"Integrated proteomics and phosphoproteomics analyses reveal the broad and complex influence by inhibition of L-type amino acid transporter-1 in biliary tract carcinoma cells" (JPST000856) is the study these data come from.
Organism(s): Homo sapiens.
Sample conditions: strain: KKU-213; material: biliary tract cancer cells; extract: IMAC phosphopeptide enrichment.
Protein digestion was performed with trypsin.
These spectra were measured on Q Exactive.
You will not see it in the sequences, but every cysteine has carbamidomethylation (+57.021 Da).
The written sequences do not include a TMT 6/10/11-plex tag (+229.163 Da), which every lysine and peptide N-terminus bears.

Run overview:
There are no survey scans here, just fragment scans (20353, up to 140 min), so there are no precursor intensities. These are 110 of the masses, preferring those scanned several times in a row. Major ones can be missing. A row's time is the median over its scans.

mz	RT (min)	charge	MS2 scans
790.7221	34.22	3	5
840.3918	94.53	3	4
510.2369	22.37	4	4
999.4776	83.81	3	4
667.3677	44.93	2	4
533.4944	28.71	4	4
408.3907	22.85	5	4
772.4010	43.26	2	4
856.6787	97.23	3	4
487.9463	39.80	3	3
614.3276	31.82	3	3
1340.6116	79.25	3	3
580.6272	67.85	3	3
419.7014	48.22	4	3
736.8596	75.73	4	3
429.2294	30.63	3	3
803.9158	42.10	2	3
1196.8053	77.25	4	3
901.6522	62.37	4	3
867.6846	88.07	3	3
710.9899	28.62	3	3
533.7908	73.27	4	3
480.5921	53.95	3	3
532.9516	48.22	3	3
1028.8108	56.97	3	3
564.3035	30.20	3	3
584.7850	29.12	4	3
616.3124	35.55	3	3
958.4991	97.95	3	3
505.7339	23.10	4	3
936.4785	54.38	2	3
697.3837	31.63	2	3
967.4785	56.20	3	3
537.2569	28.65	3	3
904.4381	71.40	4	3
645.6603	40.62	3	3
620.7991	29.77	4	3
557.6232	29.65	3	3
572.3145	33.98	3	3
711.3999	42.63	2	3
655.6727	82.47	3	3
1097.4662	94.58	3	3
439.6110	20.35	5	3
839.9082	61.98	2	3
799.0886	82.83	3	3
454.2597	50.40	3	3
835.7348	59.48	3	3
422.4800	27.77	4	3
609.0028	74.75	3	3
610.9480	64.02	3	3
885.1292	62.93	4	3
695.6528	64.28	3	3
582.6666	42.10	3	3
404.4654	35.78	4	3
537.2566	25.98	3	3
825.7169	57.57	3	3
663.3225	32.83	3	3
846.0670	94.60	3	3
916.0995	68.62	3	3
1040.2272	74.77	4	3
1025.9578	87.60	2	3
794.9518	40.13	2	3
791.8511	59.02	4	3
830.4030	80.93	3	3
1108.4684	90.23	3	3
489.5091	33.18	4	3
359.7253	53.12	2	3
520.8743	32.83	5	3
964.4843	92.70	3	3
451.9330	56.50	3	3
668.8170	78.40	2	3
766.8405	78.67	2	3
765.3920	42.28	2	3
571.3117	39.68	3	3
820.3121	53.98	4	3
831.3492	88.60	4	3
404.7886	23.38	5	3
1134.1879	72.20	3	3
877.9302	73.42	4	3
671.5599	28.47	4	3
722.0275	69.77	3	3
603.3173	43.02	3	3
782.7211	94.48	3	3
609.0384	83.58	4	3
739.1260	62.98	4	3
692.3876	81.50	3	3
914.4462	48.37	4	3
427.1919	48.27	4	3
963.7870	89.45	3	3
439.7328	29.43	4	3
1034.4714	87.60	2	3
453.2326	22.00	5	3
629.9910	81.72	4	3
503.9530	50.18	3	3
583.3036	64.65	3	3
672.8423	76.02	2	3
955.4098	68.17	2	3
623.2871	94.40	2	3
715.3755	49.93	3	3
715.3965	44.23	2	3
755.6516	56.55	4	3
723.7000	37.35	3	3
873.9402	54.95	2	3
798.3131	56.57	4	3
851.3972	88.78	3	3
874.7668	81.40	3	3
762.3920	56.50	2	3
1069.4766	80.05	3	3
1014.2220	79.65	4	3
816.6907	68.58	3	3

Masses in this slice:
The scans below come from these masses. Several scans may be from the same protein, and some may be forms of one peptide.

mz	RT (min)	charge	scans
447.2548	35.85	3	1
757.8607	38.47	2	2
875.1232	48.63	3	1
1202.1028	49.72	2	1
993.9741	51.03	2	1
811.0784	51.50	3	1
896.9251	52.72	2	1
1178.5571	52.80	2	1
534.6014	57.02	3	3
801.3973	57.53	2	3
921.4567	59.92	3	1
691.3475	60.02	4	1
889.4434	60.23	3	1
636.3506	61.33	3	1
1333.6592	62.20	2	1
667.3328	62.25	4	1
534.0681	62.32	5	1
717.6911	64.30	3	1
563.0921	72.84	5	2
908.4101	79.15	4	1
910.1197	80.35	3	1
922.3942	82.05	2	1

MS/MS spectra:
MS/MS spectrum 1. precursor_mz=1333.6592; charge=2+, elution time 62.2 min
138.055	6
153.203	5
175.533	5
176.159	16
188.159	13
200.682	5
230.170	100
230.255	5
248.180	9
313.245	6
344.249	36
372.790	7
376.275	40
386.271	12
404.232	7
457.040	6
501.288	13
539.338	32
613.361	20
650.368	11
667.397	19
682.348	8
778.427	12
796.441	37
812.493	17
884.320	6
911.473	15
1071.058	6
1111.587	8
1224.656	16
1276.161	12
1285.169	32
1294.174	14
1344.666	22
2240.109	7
Sequences that fit:
1) RTGS(ph)NISGASSDISLDEQYK (prob. 35%)
2) RTGSNIS(ph)GASSDISLDEQYK (prob. 15%)
3) RT(ph)GSNISGASSDISLDEQYK (prob. 15%)
4) RTGSNISGAS(ph)SDISLDEQYK (prob. 10%)
The peaks do not settle the modification site.
From: Oxysterol-binding protein 1 (OSBP, P22059), if the peptide is right
Annotated peaks (best match): 230.17 -> whole tag; 376.28 -> y1; 386.27 -> b1; 539.34 -> y2; 613.36 -> b4-98; 650.37 -> y3-17; 667.40 -> y3; 778.43 -> y4-18; 796.44 -> y4; 911.47 -> y5; 1111.59 -> y7; 1224.66 -> y8; 1344.67 -> b12-98

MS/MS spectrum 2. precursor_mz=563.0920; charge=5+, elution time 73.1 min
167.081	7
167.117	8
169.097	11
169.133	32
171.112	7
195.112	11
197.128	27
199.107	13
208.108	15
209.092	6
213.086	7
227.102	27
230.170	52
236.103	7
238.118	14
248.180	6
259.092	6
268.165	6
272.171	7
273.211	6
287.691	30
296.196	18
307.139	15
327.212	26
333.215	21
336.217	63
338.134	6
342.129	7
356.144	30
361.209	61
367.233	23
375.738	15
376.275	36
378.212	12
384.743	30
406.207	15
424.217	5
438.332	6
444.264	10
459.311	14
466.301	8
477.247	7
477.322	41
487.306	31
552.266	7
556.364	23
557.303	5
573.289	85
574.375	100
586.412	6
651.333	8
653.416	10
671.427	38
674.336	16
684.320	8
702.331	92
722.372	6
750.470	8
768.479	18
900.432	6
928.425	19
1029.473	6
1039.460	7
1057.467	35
Sequences that fit:
1) MPDEPEEPVVAVSS(ph)PAVPPPTK (prob. 70%)
2) MPDEPEEPVVAVS(ph)SPAVPPPTK (prob. 20%)
The peaks do not settle the modification site.
From: Bromodomain-containing protein 4 (BRD4, O60885)
Annotated peaks (best match): 167.12 -> internal PP-28; 169.10 -> internal PA; 169.13 -> internal PV-28; 171.11 -> internal VA; 195.11 -> internal PP; 197.13 -> internal PV; 199.11 -> internal PT; 209.09 -> internal EP-18; 213.09 -> internal PD; 227.10 -> internal EP; 230.17 -> whole tag; 259.09 -> internal EE; 268.17 -> internal PAV; 287.69 -> y3^2; 296.20 -> internal PVV; 327.21 -> y4-18^2; 333.22 -> a1; 336.22 -> y4^2; 338.13 -> internal EPE-18; 342.13 -> internal PDE; 356.14 -> internal EPE; 361.21 -> b1; 367.23 -> internal PVVA; 375.74 -> y5-18^2; 376.28 -> y1; 384.74 -> y5^2; 459.31 -> y2-18; 466.30 -> internal PVVAV; 477.32 -> y2; 552.27 -> internal PEEPV; 556.36 -> y3-18; 573.29 -> b3; 574.38 -> y3; 651.33 -> internal PEEPVV; 653.42 -> y4-18; 671.43 -> y4; 674.34 -> a4; 684.32 -> b4-18; 702.33 -> b4; 750.47 -> y5-18; 768.48 -> y5; 900.43 -> a6; 928.43 -> b6; 1029.47 -> a7; 1039.46 -> b7-18; 1057.47 -> b7

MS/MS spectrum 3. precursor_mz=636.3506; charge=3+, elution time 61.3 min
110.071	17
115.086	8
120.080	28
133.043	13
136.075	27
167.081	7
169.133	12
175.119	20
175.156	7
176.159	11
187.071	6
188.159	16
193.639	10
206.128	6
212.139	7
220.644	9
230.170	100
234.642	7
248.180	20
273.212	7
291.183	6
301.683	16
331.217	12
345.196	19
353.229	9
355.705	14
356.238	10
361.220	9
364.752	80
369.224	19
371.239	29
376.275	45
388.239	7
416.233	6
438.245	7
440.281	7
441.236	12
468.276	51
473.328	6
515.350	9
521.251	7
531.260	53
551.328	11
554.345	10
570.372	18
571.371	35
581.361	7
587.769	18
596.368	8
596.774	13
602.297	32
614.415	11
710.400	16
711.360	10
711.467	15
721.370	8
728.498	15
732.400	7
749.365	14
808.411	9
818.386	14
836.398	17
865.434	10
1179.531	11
Sequences that fit:
1) DADAFSVEDPVRK (prob. 99%)
From: Eukaryotic translation initiation factor 3 subunit J (EIF3J, O75822)
Annotated peaks: 120.08 -> F immonium; 230.17 -> whole tag; 345.20 -> b1; 353.23 -> internal PVR; 356.24 -> y4-17^2; 364.75 -> y4^2; 376.28 -> y1; 388.24 -> a2; 416.23 -> b2; 515.35 -> y2-17; 531.26 -> b3; 602.30 -> b4; 614.42 -> y3-17; 711.47 -> y4-17; 721.37 -> a5; 728.50 -> y4; 749.37 -> b5; 818.39 -> b6-18; 836.40 -> b6; 1179.53 -> b9

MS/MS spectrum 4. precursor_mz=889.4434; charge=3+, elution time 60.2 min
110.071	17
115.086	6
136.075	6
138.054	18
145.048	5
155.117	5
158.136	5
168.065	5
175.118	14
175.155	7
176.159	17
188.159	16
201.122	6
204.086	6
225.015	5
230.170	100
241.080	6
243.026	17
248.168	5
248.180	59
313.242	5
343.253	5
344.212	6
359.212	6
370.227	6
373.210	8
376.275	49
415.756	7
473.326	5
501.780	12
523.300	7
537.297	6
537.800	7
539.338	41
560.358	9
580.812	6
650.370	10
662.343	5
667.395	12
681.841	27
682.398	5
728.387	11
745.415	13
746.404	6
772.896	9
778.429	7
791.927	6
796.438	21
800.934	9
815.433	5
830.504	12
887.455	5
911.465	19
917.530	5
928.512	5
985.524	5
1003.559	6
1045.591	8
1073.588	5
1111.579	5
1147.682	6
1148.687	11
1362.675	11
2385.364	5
Sequences that fit:
1) RTGSNISGASSDIS(ph)LDEQYK (prob. 95%)
From: Oxysterol-binding protein 1 (OSBP, P22059)
Annotated peaks: 136.08 -> Y immonium; 230.17 -> whole tag; 373.21 -> b5^2; 376.28 -> y1; 501.78 -> b8^2; 537.30 -> b9^2; 537.80 -> b9^2 M+1; 539.34 -> y2; 580.81 -> b10^2; 650.37 -> y3-17; 667.40 -> y3; 681.84 -> b12^2; 728.39 -> b5-17; 745.42 -> b5; 772.90 -> b14-98^2; 778.43 -> y4-18; 796.44 -> y4; 911.47 -> y5; 985.52 -> b8-17; 1045.59 -> a9; 1073.59 -> b9; 1362.68 -> b12

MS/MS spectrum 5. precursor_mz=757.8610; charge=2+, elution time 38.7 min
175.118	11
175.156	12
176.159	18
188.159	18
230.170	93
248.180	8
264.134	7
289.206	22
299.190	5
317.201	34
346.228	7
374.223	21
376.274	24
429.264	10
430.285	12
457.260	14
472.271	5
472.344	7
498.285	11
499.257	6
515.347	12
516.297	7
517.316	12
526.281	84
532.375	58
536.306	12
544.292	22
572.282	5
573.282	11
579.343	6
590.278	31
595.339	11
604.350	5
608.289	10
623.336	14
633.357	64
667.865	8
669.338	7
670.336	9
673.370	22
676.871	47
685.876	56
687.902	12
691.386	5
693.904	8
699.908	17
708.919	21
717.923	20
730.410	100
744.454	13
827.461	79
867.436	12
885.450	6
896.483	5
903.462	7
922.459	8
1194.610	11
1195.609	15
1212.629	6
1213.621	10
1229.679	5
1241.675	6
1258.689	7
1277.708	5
Sequences that fit:
1) SGM(ox)S(ph)PPPCK (prob. 99%)
From: Epithelial splicing regulatory protein 2 (ESRP2, Q9H6T0)
Annotated peaks: 230.17 -> whole tag; 289.21 -> a1; 317.20 -> b1; 346.23 -> a2; 374.22 -> b2; 376.27 -> y1; 457.26 -> b3-64; 536.31 -> y2; 590.28 -> b4-98; 633.36 -> y3; 730.41 -> y4; 827.46 -> y5; 896.48 -> y6-98

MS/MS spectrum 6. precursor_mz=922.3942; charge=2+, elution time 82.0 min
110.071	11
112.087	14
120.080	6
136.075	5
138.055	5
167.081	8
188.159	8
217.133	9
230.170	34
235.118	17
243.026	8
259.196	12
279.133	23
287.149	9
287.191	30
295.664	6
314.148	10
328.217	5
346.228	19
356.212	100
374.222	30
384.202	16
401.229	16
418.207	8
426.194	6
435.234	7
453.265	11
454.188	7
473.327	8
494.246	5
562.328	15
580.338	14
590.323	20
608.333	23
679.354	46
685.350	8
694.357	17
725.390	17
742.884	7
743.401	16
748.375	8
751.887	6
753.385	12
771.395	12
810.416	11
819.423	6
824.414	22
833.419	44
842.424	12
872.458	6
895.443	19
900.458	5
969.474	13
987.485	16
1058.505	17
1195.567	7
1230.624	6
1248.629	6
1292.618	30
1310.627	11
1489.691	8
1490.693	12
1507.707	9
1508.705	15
Sequences that fit:
1) GS(ph)PHYFS(ph)PFRPY (prob. 99%)
From: Serine/arginine-rich splicing factor 9 (SRSF9, Q13242)
Annotated peaks: 110.07 -> H immonium; 112.09 -> R-17 immonium; 120.08 -> F immonium; 136.08 -> Y immonium; 230.17 -> whole tag; 235.12 -> internal PH; 259.20 -> a1; 279.13 -> y2; 287.19 -> b1; 356.21 -> b2-98; 401.23 -> internal PFR; 418.21 -> y3-17; 426.19 -> a2; 435.23 -> y3; 453.27 -> b3-98; 454.19 -> b2; 590.32 -> b4-98; 679.35 -> y5; 748.38 -> y6-98; 753.39 -> b5-98; 895.44 -> y7-98; 900.46 -> b6-98; 1058.51 -> y8-98; 1195.57 -> y9-98; 1292.62 -> y10-98

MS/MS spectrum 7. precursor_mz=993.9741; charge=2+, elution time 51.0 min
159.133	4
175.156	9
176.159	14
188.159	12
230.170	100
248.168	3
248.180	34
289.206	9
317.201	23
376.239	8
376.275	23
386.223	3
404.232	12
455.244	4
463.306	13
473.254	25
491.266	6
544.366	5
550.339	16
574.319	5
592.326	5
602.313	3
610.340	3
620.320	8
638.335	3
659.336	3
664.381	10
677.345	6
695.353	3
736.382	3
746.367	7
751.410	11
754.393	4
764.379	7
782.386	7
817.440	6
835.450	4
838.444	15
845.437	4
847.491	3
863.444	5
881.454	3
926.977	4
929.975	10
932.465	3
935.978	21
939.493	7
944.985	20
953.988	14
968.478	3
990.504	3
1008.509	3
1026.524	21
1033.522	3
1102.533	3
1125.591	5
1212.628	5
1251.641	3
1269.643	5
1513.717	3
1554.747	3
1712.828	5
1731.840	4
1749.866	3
Sequences that fit:
1) SSSFGS(ph)VSTSSNSSK (prob. 75%)
2) SSSFGSVS(ph)TSSNSSK (prob. 15%)
3) SSS(ph)FGSVSTSSNSSK (prob. 5%)
The peaks do not settle the modification site.
From: Sorting nexin-16 (SNX16, P57768)
Annotated peaks (best match): 230.17 -> whole tag; 289.21 -> a1; 317.20 -> b1; 376.24 -> a2; 376.28 -> y1; 386.22 -> b2-18; 404.23 -> b2; 463.31 -> y2; 473.25 -> b3-18; 491.27 -> b3; 550.34 -> y3; 610.34 -> a4; 620.32 -> b4-18; 638.34 -> b4; 664.38 -> y4; 677.35 -> b5-18; 695.35 -> b5; 751.41 -> y5; 764.38 -> b6-98; 838.44 -> y6; 863.44 -> b7-98; 939.49 -> y7; 944.99 -> p-98^2; 1008.51 -> y8-18; 1026.52 -> y8; 1125.59 -> y9; 1251.64 -> y11-98

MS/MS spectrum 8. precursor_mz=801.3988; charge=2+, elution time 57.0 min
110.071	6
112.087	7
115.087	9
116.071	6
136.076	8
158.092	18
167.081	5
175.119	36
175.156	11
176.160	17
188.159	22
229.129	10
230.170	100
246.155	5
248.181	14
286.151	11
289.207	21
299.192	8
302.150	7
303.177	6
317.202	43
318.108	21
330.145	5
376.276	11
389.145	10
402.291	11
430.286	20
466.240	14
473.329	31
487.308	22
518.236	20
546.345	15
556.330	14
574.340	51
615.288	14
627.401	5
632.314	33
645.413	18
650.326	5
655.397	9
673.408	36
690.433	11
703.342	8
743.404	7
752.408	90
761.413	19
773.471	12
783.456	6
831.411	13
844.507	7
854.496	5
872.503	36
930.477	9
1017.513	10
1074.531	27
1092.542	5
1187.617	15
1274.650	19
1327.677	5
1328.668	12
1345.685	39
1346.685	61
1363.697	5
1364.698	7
Sequences that fit:
1) SLGSVQAPS(ph)YGAR (prob. 99%)
From: Keratin, type I cytoskeletal 18 (KRT18, P05783) (or a close relative)
Annotated peaks: 112.09 -> R-17 immonium; 136.08 -> Y immonium; 158.09 -> y1-17; 175.12 -> y1; 229.13 -> y2-17; 230.17 -> whole tag; 246.16 -> y2; 286.15 -> y3-17; 289.21 -> a1; 303.18 -> y3; 317.20 -> b1; 402.29 -> a2; 430.29 -> b2; 466.24 -> y4; 487.31 -> b3; 546.35 -> a4; 556.33 -> b4-18; 574.34 -> b4; 632.31 -> y6-98; 645.41 -> a5; 655.40 -> b5-18; 673.41 -> b5; 752.41 -> p-98^2; 783.46 -> b6-18; 831.41 -> y8-98; 844.51 -> a7; 854.50 -> b7-18; 872.50 -> b7; 930.48 -> y9-98; 1017.51 -> y10-98; 1074.53 -> y11-98; 1187.62 -> y12-98

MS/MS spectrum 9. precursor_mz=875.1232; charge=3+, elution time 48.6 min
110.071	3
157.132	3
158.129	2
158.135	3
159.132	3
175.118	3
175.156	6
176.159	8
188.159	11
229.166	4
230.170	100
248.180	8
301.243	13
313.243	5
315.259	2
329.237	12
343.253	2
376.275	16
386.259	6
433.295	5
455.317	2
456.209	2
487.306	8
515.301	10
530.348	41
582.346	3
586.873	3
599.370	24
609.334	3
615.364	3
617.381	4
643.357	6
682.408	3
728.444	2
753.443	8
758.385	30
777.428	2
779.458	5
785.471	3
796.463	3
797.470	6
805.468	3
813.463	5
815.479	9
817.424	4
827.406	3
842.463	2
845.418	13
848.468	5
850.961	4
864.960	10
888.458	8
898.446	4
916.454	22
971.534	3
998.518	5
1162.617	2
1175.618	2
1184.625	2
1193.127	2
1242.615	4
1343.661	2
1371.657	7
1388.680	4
Sequences that fit:
1) VGEQDSAPTQEKPTS(ph)PGK (prob. 50%)
2) VGEQDSAPTQEKPT(ph)SPGK (prob. 25%)
3) VGEQDSAPT(ph)QEKPTSPGK (prob. 20%)
The peaks do not settle the modification site.
From: Sorbin and SH3 domain-containing protein 1 (SORBS1, Q9BX66)
Annotated peaks (best match): 230.17 -> whole tag; 301.24 -> a1; 329.24 -> b1; 376.28 -> y1; 386.26 -> b2; 433.30 -> y2; 455.32 -> internal KP; 456.21 -> internal PTQE; 487.31 -> a3; 515.30 -> b3; 530.35 -> y3; 599.37 -> y4-98; 615.36 -> a4; 643.36 -> b4; 758.39 -> b5; 797.47 -> y6-98; 805.47 -> y11-98^2; 813.46 -> internal PTQEK; 817.42 -> a6; 827.41 -> b6-18; 842.46 -> p-98^3; 845.42 -> b6; 864.96 -> b12^2; 888.46 -> a7; 898.45 -> b7-18; 916.45 -> b7; 998.52 -> b15-98^2; 1242.62 -> b10; 1343.66 -> a11; 1371.66 -> b11

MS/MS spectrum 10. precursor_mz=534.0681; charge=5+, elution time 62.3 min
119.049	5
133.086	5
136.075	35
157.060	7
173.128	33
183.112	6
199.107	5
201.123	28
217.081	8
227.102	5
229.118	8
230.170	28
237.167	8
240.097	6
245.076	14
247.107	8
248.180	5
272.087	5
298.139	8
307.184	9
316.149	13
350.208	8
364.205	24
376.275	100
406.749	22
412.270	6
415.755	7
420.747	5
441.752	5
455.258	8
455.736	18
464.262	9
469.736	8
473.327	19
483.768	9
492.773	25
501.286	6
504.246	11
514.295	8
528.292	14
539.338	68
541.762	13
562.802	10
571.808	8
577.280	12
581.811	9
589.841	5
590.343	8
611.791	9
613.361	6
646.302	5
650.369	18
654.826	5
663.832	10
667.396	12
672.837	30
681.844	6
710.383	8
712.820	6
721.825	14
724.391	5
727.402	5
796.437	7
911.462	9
Same neutral mass as scan 4, at another charge, but 2 min later. A modification may sit on another residue here, which would move the fragments between the two sites. Recurring here: that scan's y1, y2, y3, y4 and y5.
Sequences that fit:
1) RTGS(ph)NISGASSDISLDEQYK (prob. 70%)
2) RT(ph)GSNISGASSDISLDEQYK (prob. 25%)
The peaks do not settle the modification site.
From: Oxysterol-binding protein 1 (OSBP, P22059)
Annotated peaks (best match): 136.08 -> Y immonium; 173.13 -> internal IS-28; 183.11 -> internal IS-18; 201.12 -> internal IS; 217.08 -> internal DE-28; 229.12 -> internal DI; 230.17 -> whole tag; 245.08 -> internal DE; 298.14 -> internal SDI-18; 307.18 -> b4-98^2; 316.15 -> internal SDI; 364.21 -> b5-98^2; 376.28 -> y1; 420.75 -> b6-98^2; 464.26 -> b7-98^2; 469.74 -> b6^2; 492.77 -> b8-98^2; 504.25 -> b7-18^2; 528.29 -> b9-98^2; 539.34 -> y2; 541.76 -> b8^2; 571.81 -> b10-98^2; 577.28 -> b9^2; 611.79 -> b10-18^2; 613.36 -> b4-98; 650.37 -> y3-17; 667.40 -> y3; 672.84 -> b12-98^2; 712.82 -> b12-18^2; 721.83 -> b12^2; 727.40 -> b5-98; 796.44 -> y4; 911.46 -> y5

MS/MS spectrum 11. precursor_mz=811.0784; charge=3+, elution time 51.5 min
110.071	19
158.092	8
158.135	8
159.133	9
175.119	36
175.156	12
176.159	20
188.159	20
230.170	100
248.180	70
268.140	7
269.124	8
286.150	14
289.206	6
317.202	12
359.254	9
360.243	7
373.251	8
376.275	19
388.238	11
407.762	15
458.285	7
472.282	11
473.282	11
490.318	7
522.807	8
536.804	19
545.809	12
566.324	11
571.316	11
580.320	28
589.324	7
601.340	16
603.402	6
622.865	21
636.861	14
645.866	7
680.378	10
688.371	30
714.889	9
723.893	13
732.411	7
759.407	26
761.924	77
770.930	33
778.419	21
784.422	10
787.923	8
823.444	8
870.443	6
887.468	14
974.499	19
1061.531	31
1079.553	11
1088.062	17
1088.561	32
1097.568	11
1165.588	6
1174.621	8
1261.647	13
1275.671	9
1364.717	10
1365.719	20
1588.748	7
Sequences that fit:
1) SAKS(ph)EESLSSQASGAGLQR (prob. 99%)
From: Rho GTPase-activating protein 33 (ARHGAP33, O14559)
Annotated peaks: 158.09 -> y1-17; 175.12 -> y1; 230.17 -> whole tag; 286.15 -> y2-17; 289.21 -> a1; 317.20 -> b1; 360.24 -> a2; 373.25 -> b3^2; 388.24 -> b2; 407.76 -> b4-98^2; 472.28 -> b5-98^2; 473.28 -> y4; 536.80 -> b6-98^2; 580.32 -> b7-98^2; 601.34 -> y6; 636.86 -> b8-98^2; 680.38 -> b9-98^2; 688.37 -> y7; 723.89 -> b10-98^2; 759.41 -> y8; 778.42 -> p-98^3; 787.92 -> b11-98^2; 823.44 -> b12-98^2; 870.44 -> y9-17; 887.47 -> y9; 974.50 -> y10; 1061.53 -> y11; 1174.62 -> y12; 1261.65 -> y13; 1588.75 -> y16-98

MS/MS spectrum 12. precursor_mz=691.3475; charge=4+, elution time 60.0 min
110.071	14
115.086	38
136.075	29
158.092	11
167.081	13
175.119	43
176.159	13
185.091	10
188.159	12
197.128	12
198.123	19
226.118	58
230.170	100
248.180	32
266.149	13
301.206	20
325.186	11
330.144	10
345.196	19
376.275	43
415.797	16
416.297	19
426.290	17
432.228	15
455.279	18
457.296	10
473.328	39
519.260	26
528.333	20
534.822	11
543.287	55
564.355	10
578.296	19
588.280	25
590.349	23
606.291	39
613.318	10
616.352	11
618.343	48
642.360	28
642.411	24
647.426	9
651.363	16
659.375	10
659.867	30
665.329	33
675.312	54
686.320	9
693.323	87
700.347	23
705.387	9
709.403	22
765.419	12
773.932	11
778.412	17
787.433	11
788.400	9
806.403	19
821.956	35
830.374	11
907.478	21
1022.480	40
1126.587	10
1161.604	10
Sequences that fit:
1) DSSSSLTDPQVSYVKS(ph)PAAER (prob. 98%)
From: FERM, ARHGEF and pleckstrin domain-containing protein 2 (FARP2, O94887)
Annotated peaks: 136.08 -> Y immonium; 158.09 -> y1-17; 175.12 -> y1; 198.12 -> internal PQ-28; 226.12 -> internal PQ; 230.17 -> whole tag; 325.19 -> internal PQV; 345.20 -> b1; 432.23 -> b2; 519.26 -> b3; 534.82 -> y8-98^2; 543.29 -> y5; 578.30 -> a4; 588.28 -> b4-18; 606.29 -> b4; 616.35 -> y9-98^2; 659.87 -> y10-98^2; 665.33 -> a5; 675.31 -> b5-18; 693.32 -> b5; 700.35 -> y10-17^2; 709.40 -> y11-98^2; 778.41 -> a6; 788.40 -> b6-18; 806.40 -> b6; 821.96 -> y13-98^2; 1022.48 -> b8

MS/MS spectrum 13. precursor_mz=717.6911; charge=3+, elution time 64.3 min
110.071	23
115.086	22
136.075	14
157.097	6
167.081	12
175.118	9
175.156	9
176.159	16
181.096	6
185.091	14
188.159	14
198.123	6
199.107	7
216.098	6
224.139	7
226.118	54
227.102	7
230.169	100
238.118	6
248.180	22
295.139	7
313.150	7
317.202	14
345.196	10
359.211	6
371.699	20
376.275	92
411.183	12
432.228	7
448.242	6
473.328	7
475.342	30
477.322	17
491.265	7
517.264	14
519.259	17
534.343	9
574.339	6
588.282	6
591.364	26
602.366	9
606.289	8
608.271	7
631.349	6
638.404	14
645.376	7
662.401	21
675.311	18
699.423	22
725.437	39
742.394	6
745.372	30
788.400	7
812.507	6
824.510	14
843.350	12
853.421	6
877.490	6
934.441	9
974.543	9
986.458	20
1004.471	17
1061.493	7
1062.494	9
Against scan 12, the neutral mass is about 611.31 Da lighter. Shared peaks include that scan's b1, b2, b3 and b4.
Sequences that fit:
1) DSSSS(ph)LTDPQVSYVK (prob. 70%)
2) DSSSSLT(ph)DPQVSYVK (prob. 20%)
3) DSSS(ph)SLTDPQVSYVK (prob. 5%)
The peaks do not settle the modification site.
From: FERM, ARHGEF and pleckstrin domain-containing protein 2 (FARP2, O94887)
Annotated peaks (best match): 136.08 -> Y immonium; 230.17 -> whole tag; 317.20 -> a1; 345.20 -> b1; 376.28 -> y1; 432.23 -> b2; 475.34 -> y2; 491.27 -> a3; 519.26 -> b3; 588.28 -> b4-18; 606.29 -> b4; 638.40 -> y3; 675.31 -> b5-98; 725.44 -> y4; 788.40 -> b6-98; 824.51 -> y5; 1004.47 -> b8-98

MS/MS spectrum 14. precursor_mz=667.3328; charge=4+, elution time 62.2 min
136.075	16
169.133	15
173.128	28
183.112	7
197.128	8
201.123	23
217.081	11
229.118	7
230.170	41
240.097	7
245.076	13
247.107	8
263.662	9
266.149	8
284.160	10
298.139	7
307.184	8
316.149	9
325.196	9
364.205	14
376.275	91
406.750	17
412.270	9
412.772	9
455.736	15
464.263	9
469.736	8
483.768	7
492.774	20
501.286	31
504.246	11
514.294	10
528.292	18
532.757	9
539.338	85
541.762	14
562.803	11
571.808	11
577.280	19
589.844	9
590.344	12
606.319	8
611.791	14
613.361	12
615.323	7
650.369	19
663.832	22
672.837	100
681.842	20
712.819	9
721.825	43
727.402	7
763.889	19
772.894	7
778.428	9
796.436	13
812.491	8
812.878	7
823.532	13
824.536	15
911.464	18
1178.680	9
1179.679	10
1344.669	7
The same neutral mass as scan 4, at another charge, but 2 min later. A modification may sit on another residue here, which would move the fragments between the two sites. The peaks in common include scan 4's y1, y2, y4 and y5.
Sequences that fit:
1) RTGS(ph)NISGASSDISLDEQYK (prob. 50%)
2) RT(ph)GSNISGASSDISLDEQYK (prob. 45%)
The peaks do not settle the modification site.
From: Oxysterol-binding protein 1 (OSBP, P22059)
Annotated peaks (best match): 136.08 -> Y immonium; 173.13 -> internal IS-28; 183.11 -> internal IS-18; 201.12 -> internal IS; 217.08 -> internal DE-28; 229.12 -> internal DI; 230.17 -> whole tag; 245.08 -> internal DE; 298.14 -> internal SDI-18; 307.18 -> b4-98^2; 316.15 -> internal SDI; 364.21 -> b5-98^2; 376.28 -> y1; 464.26 -> b7-98^2; 469.74 -> b6^2; 492.77 -> b8-98^2; 504.25 -> b7-18^2; 528.29 -> b9-98^2; 532.76 -> b8-18^2; 539.34 -> y2; 541.76 -> b8^2; 571.81 -> b10-98^2; 577.28 -> b9^2; 611.79 -> b10-18^2; 613.36 -> b4-98; 615.32 -> b11-98^2; 650.37 -> y3-17; 672.84 -> b12-98^2; 712.82 -> b12-18^2; 721.83 -> b12^2; 727.40 -> b5-98; 772.89 -> b14-98^2; 778.43 -> y4-18; 796.44 -> y4; 812.88 -> b14-18^2; 911.46 -> y5; 1344.67 -> b12-98

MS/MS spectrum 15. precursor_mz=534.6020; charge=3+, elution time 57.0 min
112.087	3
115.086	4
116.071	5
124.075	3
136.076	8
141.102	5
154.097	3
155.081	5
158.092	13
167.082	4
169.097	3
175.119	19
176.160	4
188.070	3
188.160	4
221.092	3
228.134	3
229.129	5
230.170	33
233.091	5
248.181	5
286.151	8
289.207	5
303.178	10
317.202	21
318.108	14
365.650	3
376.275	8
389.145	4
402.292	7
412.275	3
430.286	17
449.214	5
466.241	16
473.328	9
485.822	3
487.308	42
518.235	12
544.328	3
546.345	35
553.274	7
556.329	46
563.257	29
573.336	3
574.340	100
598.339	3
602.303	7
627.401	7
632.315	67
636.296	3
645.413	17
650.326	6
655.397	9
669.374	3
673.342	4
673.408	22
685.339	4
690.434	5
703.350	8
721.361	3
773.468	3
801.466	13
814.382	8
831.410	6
The same neutral mass as scan 8, in a different charge state and at about the same time. Recurring here: that scan's b1, b2, b3, b4, b5, y1, y3 and y4.
Sequences that fit:
1) SLGSVQAPS(ph)YGAR (prob. 99%)
From: Keratin, type I cytoskeletal 18 (KRT18, P05783) (or a close relative)
Annotated peaks: 112.09 -> R-17 immonium; 136.08 -> Y immonium; 141.10 -> internal AP-28; 158.09 -> y1-17; 169.10 -> internal AP; 175.12 -> y1; 221.09 -> internal YG; 228.13 -> internal VQ; 229.13 -> y2-17; 230.17 -> whole tag; 286.15 -> y3-17; 289.21 -> a1; 303.18 -> y3; 317.20 -> b1; 365.65 -> y6^2; 402.29 -> a2; 412.28 -> b2-18; 430.29 -> b2; 449.21 -> y4-17; 466.24 -> y4; 487.31 -> b3; 546.35 -> a4; 556.33 -> b4-18; 574.34 -> b4; 632.32 -> y6-98; 645.41 -> a5; 655.40 -> b5-18; 673.41 -> b5; 703.35 -> y7-98; 773.47 -> a6; 801.47 -> b6; 831.41 -> y8-98

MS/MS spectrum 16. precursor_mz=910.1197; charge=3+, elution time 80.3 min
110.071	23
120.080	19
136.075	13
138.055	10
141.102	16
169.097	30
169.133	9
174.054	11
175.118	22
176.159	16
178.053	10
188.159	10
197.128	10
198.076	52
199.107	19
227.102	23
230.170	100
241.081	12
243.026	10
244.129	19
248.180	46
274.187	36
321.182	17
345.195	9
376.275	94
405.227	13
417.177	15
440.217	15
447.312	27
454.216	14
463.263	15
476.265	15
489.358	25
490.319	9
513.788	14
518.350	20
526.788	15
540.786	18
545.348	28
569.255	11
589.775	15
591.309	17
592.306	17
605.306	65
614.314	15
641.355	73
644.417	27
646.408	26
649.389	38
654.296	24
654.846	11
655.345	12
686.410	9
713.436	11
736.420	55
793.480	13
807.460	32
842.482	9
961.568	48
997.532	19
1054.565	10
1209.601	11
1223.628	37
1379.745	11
Sequences that fit: unidentified

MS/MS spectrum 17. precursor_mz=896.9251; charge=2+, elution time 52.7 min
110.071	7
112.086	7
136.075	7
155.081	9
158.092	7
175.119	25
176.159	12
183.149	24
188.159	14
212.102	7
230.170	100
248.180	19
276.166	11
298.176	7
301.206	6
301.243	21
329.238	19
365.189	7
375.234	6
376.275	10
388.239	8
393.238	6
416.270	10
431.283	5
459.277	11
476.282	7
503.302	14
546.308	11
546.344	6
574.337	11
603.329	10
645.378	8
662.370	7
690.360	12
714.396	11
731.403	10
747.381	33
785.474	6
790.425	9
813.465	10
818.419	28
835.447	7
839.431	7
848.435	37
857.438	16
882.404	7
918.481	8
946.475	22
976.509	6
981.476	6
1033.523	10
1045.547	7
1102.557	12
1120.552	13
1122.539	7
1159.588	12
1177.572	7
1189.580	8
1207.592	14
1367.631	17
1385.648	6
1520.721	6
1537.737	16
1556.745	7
Sequences that fit:
1) VSSAAS(ph)VYAGAGGSGSR (prob. 99%)
From: Keratin, type I cytoskeletal 18 (KRT18, P05783) (or a close relative)
Annotated peaks: 112.09 -> R-17 immonium; 136.08 -> Y immonium; 158.09 -> y1-17; 175.12 -> y1; 230.17 -> whole tag; 301.24 -> a1; 329.24 -> b1; 416.27 -> b2; 503.30 -> b3; 546.34 -> a4; 574.34 -> b4; 645.38 -> b5; 714.40 -> b6-98; 813.47 -> b7-98; 882.40 -> y10; 981.48 -> y11

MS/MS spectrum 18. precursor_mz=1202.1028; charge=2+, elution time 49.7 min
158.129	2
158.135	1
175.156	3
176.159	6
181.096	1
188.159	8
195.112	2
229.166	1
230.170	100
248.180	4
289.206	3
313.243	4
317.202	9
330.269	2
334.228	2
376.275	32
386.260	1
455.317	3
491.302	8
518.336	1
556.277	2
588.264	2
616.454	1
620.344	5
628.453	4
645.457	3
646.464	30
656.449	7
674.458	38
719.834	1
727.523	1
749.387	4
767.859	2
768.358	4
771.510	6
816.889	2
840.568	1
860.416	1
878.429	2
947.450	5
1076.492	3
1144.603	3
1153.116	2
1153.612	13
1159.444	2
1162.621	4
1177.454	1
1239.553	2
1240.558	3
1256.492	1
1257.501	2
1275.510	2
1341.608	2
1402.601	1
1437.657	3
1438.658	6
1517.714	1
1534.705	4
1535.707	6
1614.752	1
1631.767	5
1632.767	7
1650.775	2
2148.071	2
Sequences that fit:
1) SKPPPTYES(ph)EEEDK (prob. 99%)
From: Bromodomain-containing protein 4 (BRD4, O60885)
Annotated peaks: 195.11 -> internal PP; 230.17 -> whole tag; 289.21 -> a1; 317.20 -> b1; 376.28 -> y1; 455.32 -> internal KP; 491.30 -> y2; 556.28 -> internal PPPTY; 588.26 -> internal PPTYE; 620.34 -> y3; 646.46 -> a2; 656.45 -> b2-18; 674.46 -> b2; 749.39 -> y4; 767.86 -> y11-98^2; 768.36 -> y11-98^2 M+1; 771.51 -> b3; 860.42 -> y5-18; 878.43 -> y5; 947.45 -> y6-98; 1076.49 -> y7-98; 1153.12 -> p-98^2; 1239.55 -> y8-98; 1240.56 -> y8-98 M+1; 1437.66 -> y10-98; 1534.71 -> y11-98; 1535.71 -> y11-98 M+1; 1631.77 -> y12-98; 1632.77 -> y12-98 M+1

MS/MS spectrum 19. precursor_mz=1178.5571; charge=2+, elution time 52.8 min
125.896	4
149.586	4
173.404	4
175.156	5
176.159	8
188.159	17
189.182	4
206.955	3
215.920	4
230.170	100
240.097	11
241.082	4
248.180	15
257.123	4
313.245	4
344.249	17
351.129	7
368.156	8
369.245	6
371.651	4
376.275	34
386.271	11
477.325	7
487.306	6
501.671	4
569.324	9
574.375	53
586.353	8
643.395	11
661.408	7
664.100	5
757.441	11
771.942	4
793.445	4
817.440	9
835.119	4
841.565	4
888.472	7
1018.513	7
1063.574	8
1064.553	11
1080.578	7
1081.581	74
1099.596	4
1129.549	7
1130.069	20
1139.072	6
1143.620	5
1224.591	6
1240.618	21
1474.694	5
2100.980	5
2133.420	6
Sequences that fit:
1) RAETFAGYDCTNS(ph)PTK (prob. 65%)
2) RAETFAGYDCT(ph)NSPTK (prob. 35%)
The peaks do not settle the modification site.
From: Rho guanine nucleotide exchange factor 18 (ARHGEF18, Q6ZSZ5)
Annotated peaks (best match): 230.17 -> whole tag; 376.28 -> y1; 386.27 -> b1; 477.33 -> y2; 569.32 -> b3-17; 574.38 -> y3; 586.35 -> b3; 643.40 -> y4-98; 757.44 -> y5-98; 817.44 -> b5-17; 888.47 -> b6-17; 1018.51 -> y7-98; 1240.62 -> b9

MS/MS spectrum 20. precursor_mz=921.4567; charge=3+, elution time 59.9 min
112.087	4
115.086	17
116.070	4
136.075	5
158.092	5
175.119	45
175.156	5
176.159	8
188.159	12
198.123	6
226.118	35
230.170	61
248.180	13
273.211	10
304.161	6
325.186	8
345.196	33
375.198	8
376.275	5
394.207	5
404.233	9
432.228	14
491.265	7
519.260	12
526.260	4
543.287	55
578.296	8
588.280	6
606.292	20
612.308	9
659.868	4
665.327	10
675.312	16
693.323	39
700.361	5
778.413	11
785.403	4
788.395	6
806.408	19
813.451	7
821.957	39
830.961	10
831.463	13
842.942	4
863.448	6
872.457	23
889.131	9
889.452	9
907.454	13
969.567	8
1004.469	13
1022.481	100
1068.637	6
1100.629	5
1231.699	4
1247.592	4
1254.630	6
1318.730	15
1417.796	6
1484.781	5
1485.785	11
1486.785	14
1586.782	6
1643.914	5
The same neutral mass as scan 12, at another charge and at about the same time. Shared peaks include scan 12's b2, b3, b4, b5, b6, b8, y1 and y5.
Sequences that fit:
1) DSSSSLTDPQVSYVKS(ph)PAAER (prob. 99%)
From: FERM, ARHGEF and pleckstrin domain-containing protein 2 (FARP2, O94887)
Annotated peaks: 112.09 -> R-17 immonium; 136.08 -> Y immonium; 158.09 -> y1-17; 175.12 -> y1; 198.12 -> internal PQ-28; 226.12 -> internal PQ; 230.17 -> whole tag; 304.16 -> y2; 325.19 -> internal PQV; 345.20 -> b1; 375.20 -> y3; 404.23 -> a2; 432.23 -> b2; 491.27 -> a3; 519.26 -> b3; 526.26 -> y5-17; 543.29 -> y5; 578.30 -> a4; 588.28 -> b4-18; 606.29 -> b4; 612.31 -> y6-98; 659.87 -> y10-98^2; 665.33 -> a5; 675.31 -> b5-18; 693.32 -> b5; 778.41 -> a6; 788.40 -> b6-18; 806.41 -> b6; 821.96 -> y13-98^2; 889.45 -> b7-18; 907.45 -> b7; 969.57 -> y7-98; 1004.47 -> b8-18; 1022.48 -> b8; 1068.64 -> y8-98; 1231.70 -> y9-98; 1247.59 -> b10; 1318.73 -> y10-98; 1417.80 -> y11-98

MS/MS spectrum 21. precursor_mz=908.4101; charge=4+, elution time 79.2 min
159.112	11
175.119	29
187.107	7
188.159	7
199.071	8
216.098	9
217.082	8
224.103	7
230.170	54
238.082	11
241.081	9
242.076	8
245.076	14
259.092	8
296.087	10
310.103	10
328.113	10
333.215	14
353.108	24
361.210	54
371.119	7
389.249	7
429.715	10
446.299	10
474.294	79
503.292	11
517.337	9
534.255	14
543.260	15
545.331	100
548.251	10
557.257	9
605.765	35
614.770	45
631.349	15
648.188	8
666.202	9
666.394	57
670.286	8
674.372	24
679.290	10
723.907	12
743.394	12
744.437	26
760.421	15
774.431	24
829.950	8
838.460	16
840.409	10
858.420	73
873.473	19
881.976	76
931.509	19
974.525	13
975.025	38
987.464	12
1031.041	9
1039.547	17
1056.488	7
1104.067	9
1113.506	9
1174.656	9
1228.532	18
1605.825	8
Sequences that fit:
1) MLAES(ph)DES(ph)GDEESVSQTDKTELQNTLR (prob. 99%)
From: Oxysterol-binding protein 1 (OSBP, P22059)
Annotated peaks: 159.11 -> internal SV-28; 175.12 -> y1; 187.11 -> internal SV; 199.07 -> internal ES-18; 216.10 -> internal SQ; 217.08 -> internal ES; 230.17 -> whole tag; 241.08 -> internal EE-18; 245.08 -> internal DE; 259.09 -> internal EE; 333.22 -> a1; 361.21 -> b1; 389.25 -> y3; 446.30 -> a2; 474.29 -> b2; 503.29 -> y4; 517.34 -> a3; 545.33 -> b3; 631.35 -> y5; 666.39 -> y9^2; 674.37 -> b4; 723.91 -> y10^2; 743.39 -> b5-98; 744.44 -> y6; 774.43 -> y11^2; 829.95 -> y12-17^2; 838.46 -> y12^2; 858.42 -> b6-98; 873.47 -> y7; 881.98 -> y13^2; 931.51 -> y14^2; 974.53 -> y8; 975.03 -> y15^2; 987.46 -> b7-98; 1031.04 -> y16-17^2; 1039.55 -> y16^2; 1104.07 -> y17^2

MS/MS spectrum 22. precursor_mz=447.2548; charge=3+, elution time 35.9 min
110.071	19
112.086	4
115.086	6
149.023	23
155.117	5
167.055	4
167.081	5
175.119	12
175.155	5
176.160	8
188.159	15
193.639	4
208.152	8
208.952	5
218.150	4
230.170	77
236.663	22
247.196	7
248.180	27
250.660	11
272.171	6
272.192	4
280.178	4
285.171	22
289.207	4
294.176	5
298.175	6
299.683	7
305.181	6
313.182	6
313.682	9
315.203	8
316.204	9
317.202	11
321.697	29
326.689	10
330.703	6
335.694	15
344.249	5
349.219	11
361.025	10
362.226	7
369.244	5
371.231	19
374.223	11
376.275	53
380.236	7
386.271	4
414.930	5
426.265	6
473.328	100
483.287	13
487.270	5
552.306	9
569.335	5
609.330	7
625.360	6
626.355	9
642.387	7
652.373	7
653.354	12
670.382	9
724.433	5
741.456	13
Sequences that fit:
1) RGGS(ph)TVPK (prob. 85%)
2) RGGST(ph)VPK (prob. 15%)
The peaks do not settle the modification site.
From: Zinc transporter SLC39A7 (SLC39A7, Q92504)
Annotated peaks (best match): 112.09 -> R-17 immonium; 193.64 -> b1^2; 230.17 -> whole tag; 250.66 -> b3^2; 285.17 -> b4-98^2; 298.18 -> internal TVP; 335.69 -> b5-98^2; 376.28 -> y1; 386.27 -> b1; 426.27 -> b2-17; 473.33 -> y2; 483.29 -> b3-17; 569.34 -> b4-98; 670.38 -> b5-98

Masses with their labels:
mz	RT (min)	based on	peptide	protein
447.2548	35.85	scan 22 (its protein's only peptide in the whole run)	RGGS(ph)TVPK (site uncertain)	SLC39A7 (rests on one peptide)
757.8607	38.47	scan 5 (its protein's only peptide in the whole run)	SGM(ox)S(ph)PPPCK	ESRP2 (rests on one peptide)
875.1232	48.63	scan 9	VGEQDSAPTQEKPTS(ph)PGK (site uncertain)	SORBS1
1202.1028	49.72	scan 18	SKPPPTYES(ph)EEEDK	BRD4
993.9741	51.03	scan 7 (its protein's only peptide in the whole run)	SSSFGS(ph)VSTSSNSSK (site uncertain)	SNX16 (rests on one peptide)
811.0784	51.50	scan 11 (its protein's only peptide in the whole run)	SAKS(ph)EESLSSQASGAGLQR	ARHGAP33 (rests on one peptide)
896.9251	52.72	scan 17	VSSAAS(ph)VYAGAGGSGSR	KRT18 (or a close relative)
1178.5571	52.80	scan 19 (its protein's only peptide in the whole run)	RAETFAGYDCTNS(ph)PTK (site uncertain)	ARHGEF18 (rests on one peptide)
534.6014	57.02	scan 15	SLGSVQAPS(ph)YGAR	KRT18 (or a close relative)
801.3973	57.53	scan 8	SLGSVQAPS(ph)YGAR	KRT18 (or a close relative)
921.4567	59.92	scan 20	DSSSSLTDPQVSYVKS(ph)PAAER	FARP2
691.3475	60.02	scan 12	DSSSSLTDPQVSYVKS(ph)PAAER	FARP2
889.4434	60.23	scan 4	RTGSNISGASSDIS(ph)LDEQYK	OSBP
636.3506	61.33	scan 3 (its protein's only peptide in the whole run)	DADAFSVEDPVRK	EIF3J (rests on one peptide)
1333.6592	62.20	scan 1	RTGS(ph)NISGASSDISLDEQYK (only a guess)	OSBP, if the peptide is right
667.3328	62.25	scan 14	RTGS(ph)NISGASSDISLDEQYK (site uncertain)	OSBP
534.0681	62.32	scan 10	RTGS(ph)NISGASSDISLDEQYK (site uncertain)	OSBP
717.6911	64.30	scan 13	DSSSS(ph)LTDPQVSYVK (site uncertain)	FARP2
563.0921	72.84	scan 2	MPDEPEEPVVAVSS(ph)PAVPPPTK (site uncertain)	BRD4
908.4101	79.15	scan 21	MLAES(ph)DES(ph)GDEESVSQTDKTELQNTLR	OSBP
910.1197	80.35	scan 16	unlabelled	-
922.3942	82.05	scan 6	GS(ph)PHYFS(ph)PFRPY	SRSF9

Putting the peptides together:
- Scans 2 and 18: 2 peptides of Bromodomain-containing protein 4 (BRD4, O60885). These scans cover residues 457-478 and 593-606 of its 1362 residues.
- Scans 4, 10, 14 and 21: 2 peptides of Oxysterol-binding protein 1 (OSBP, P22059). These scans cover residues 186-212 and 376-395 of its 807 residues. Scan 1 may belong here too.
- Scans 8, 15 and 17: 2 peptides of Keratin, type I cytoskeletal 18 (KRT18, P05783). These scans cover residues 15-27 and 29-45 of its 430 residues.
- Scans 12, 13 and 20: 2 peptides of FERM, ARHGEF and pleckstrin domain-containing protein 2 (FARP2, O94887). These scans cover residues 424-444 of its 1054 residues.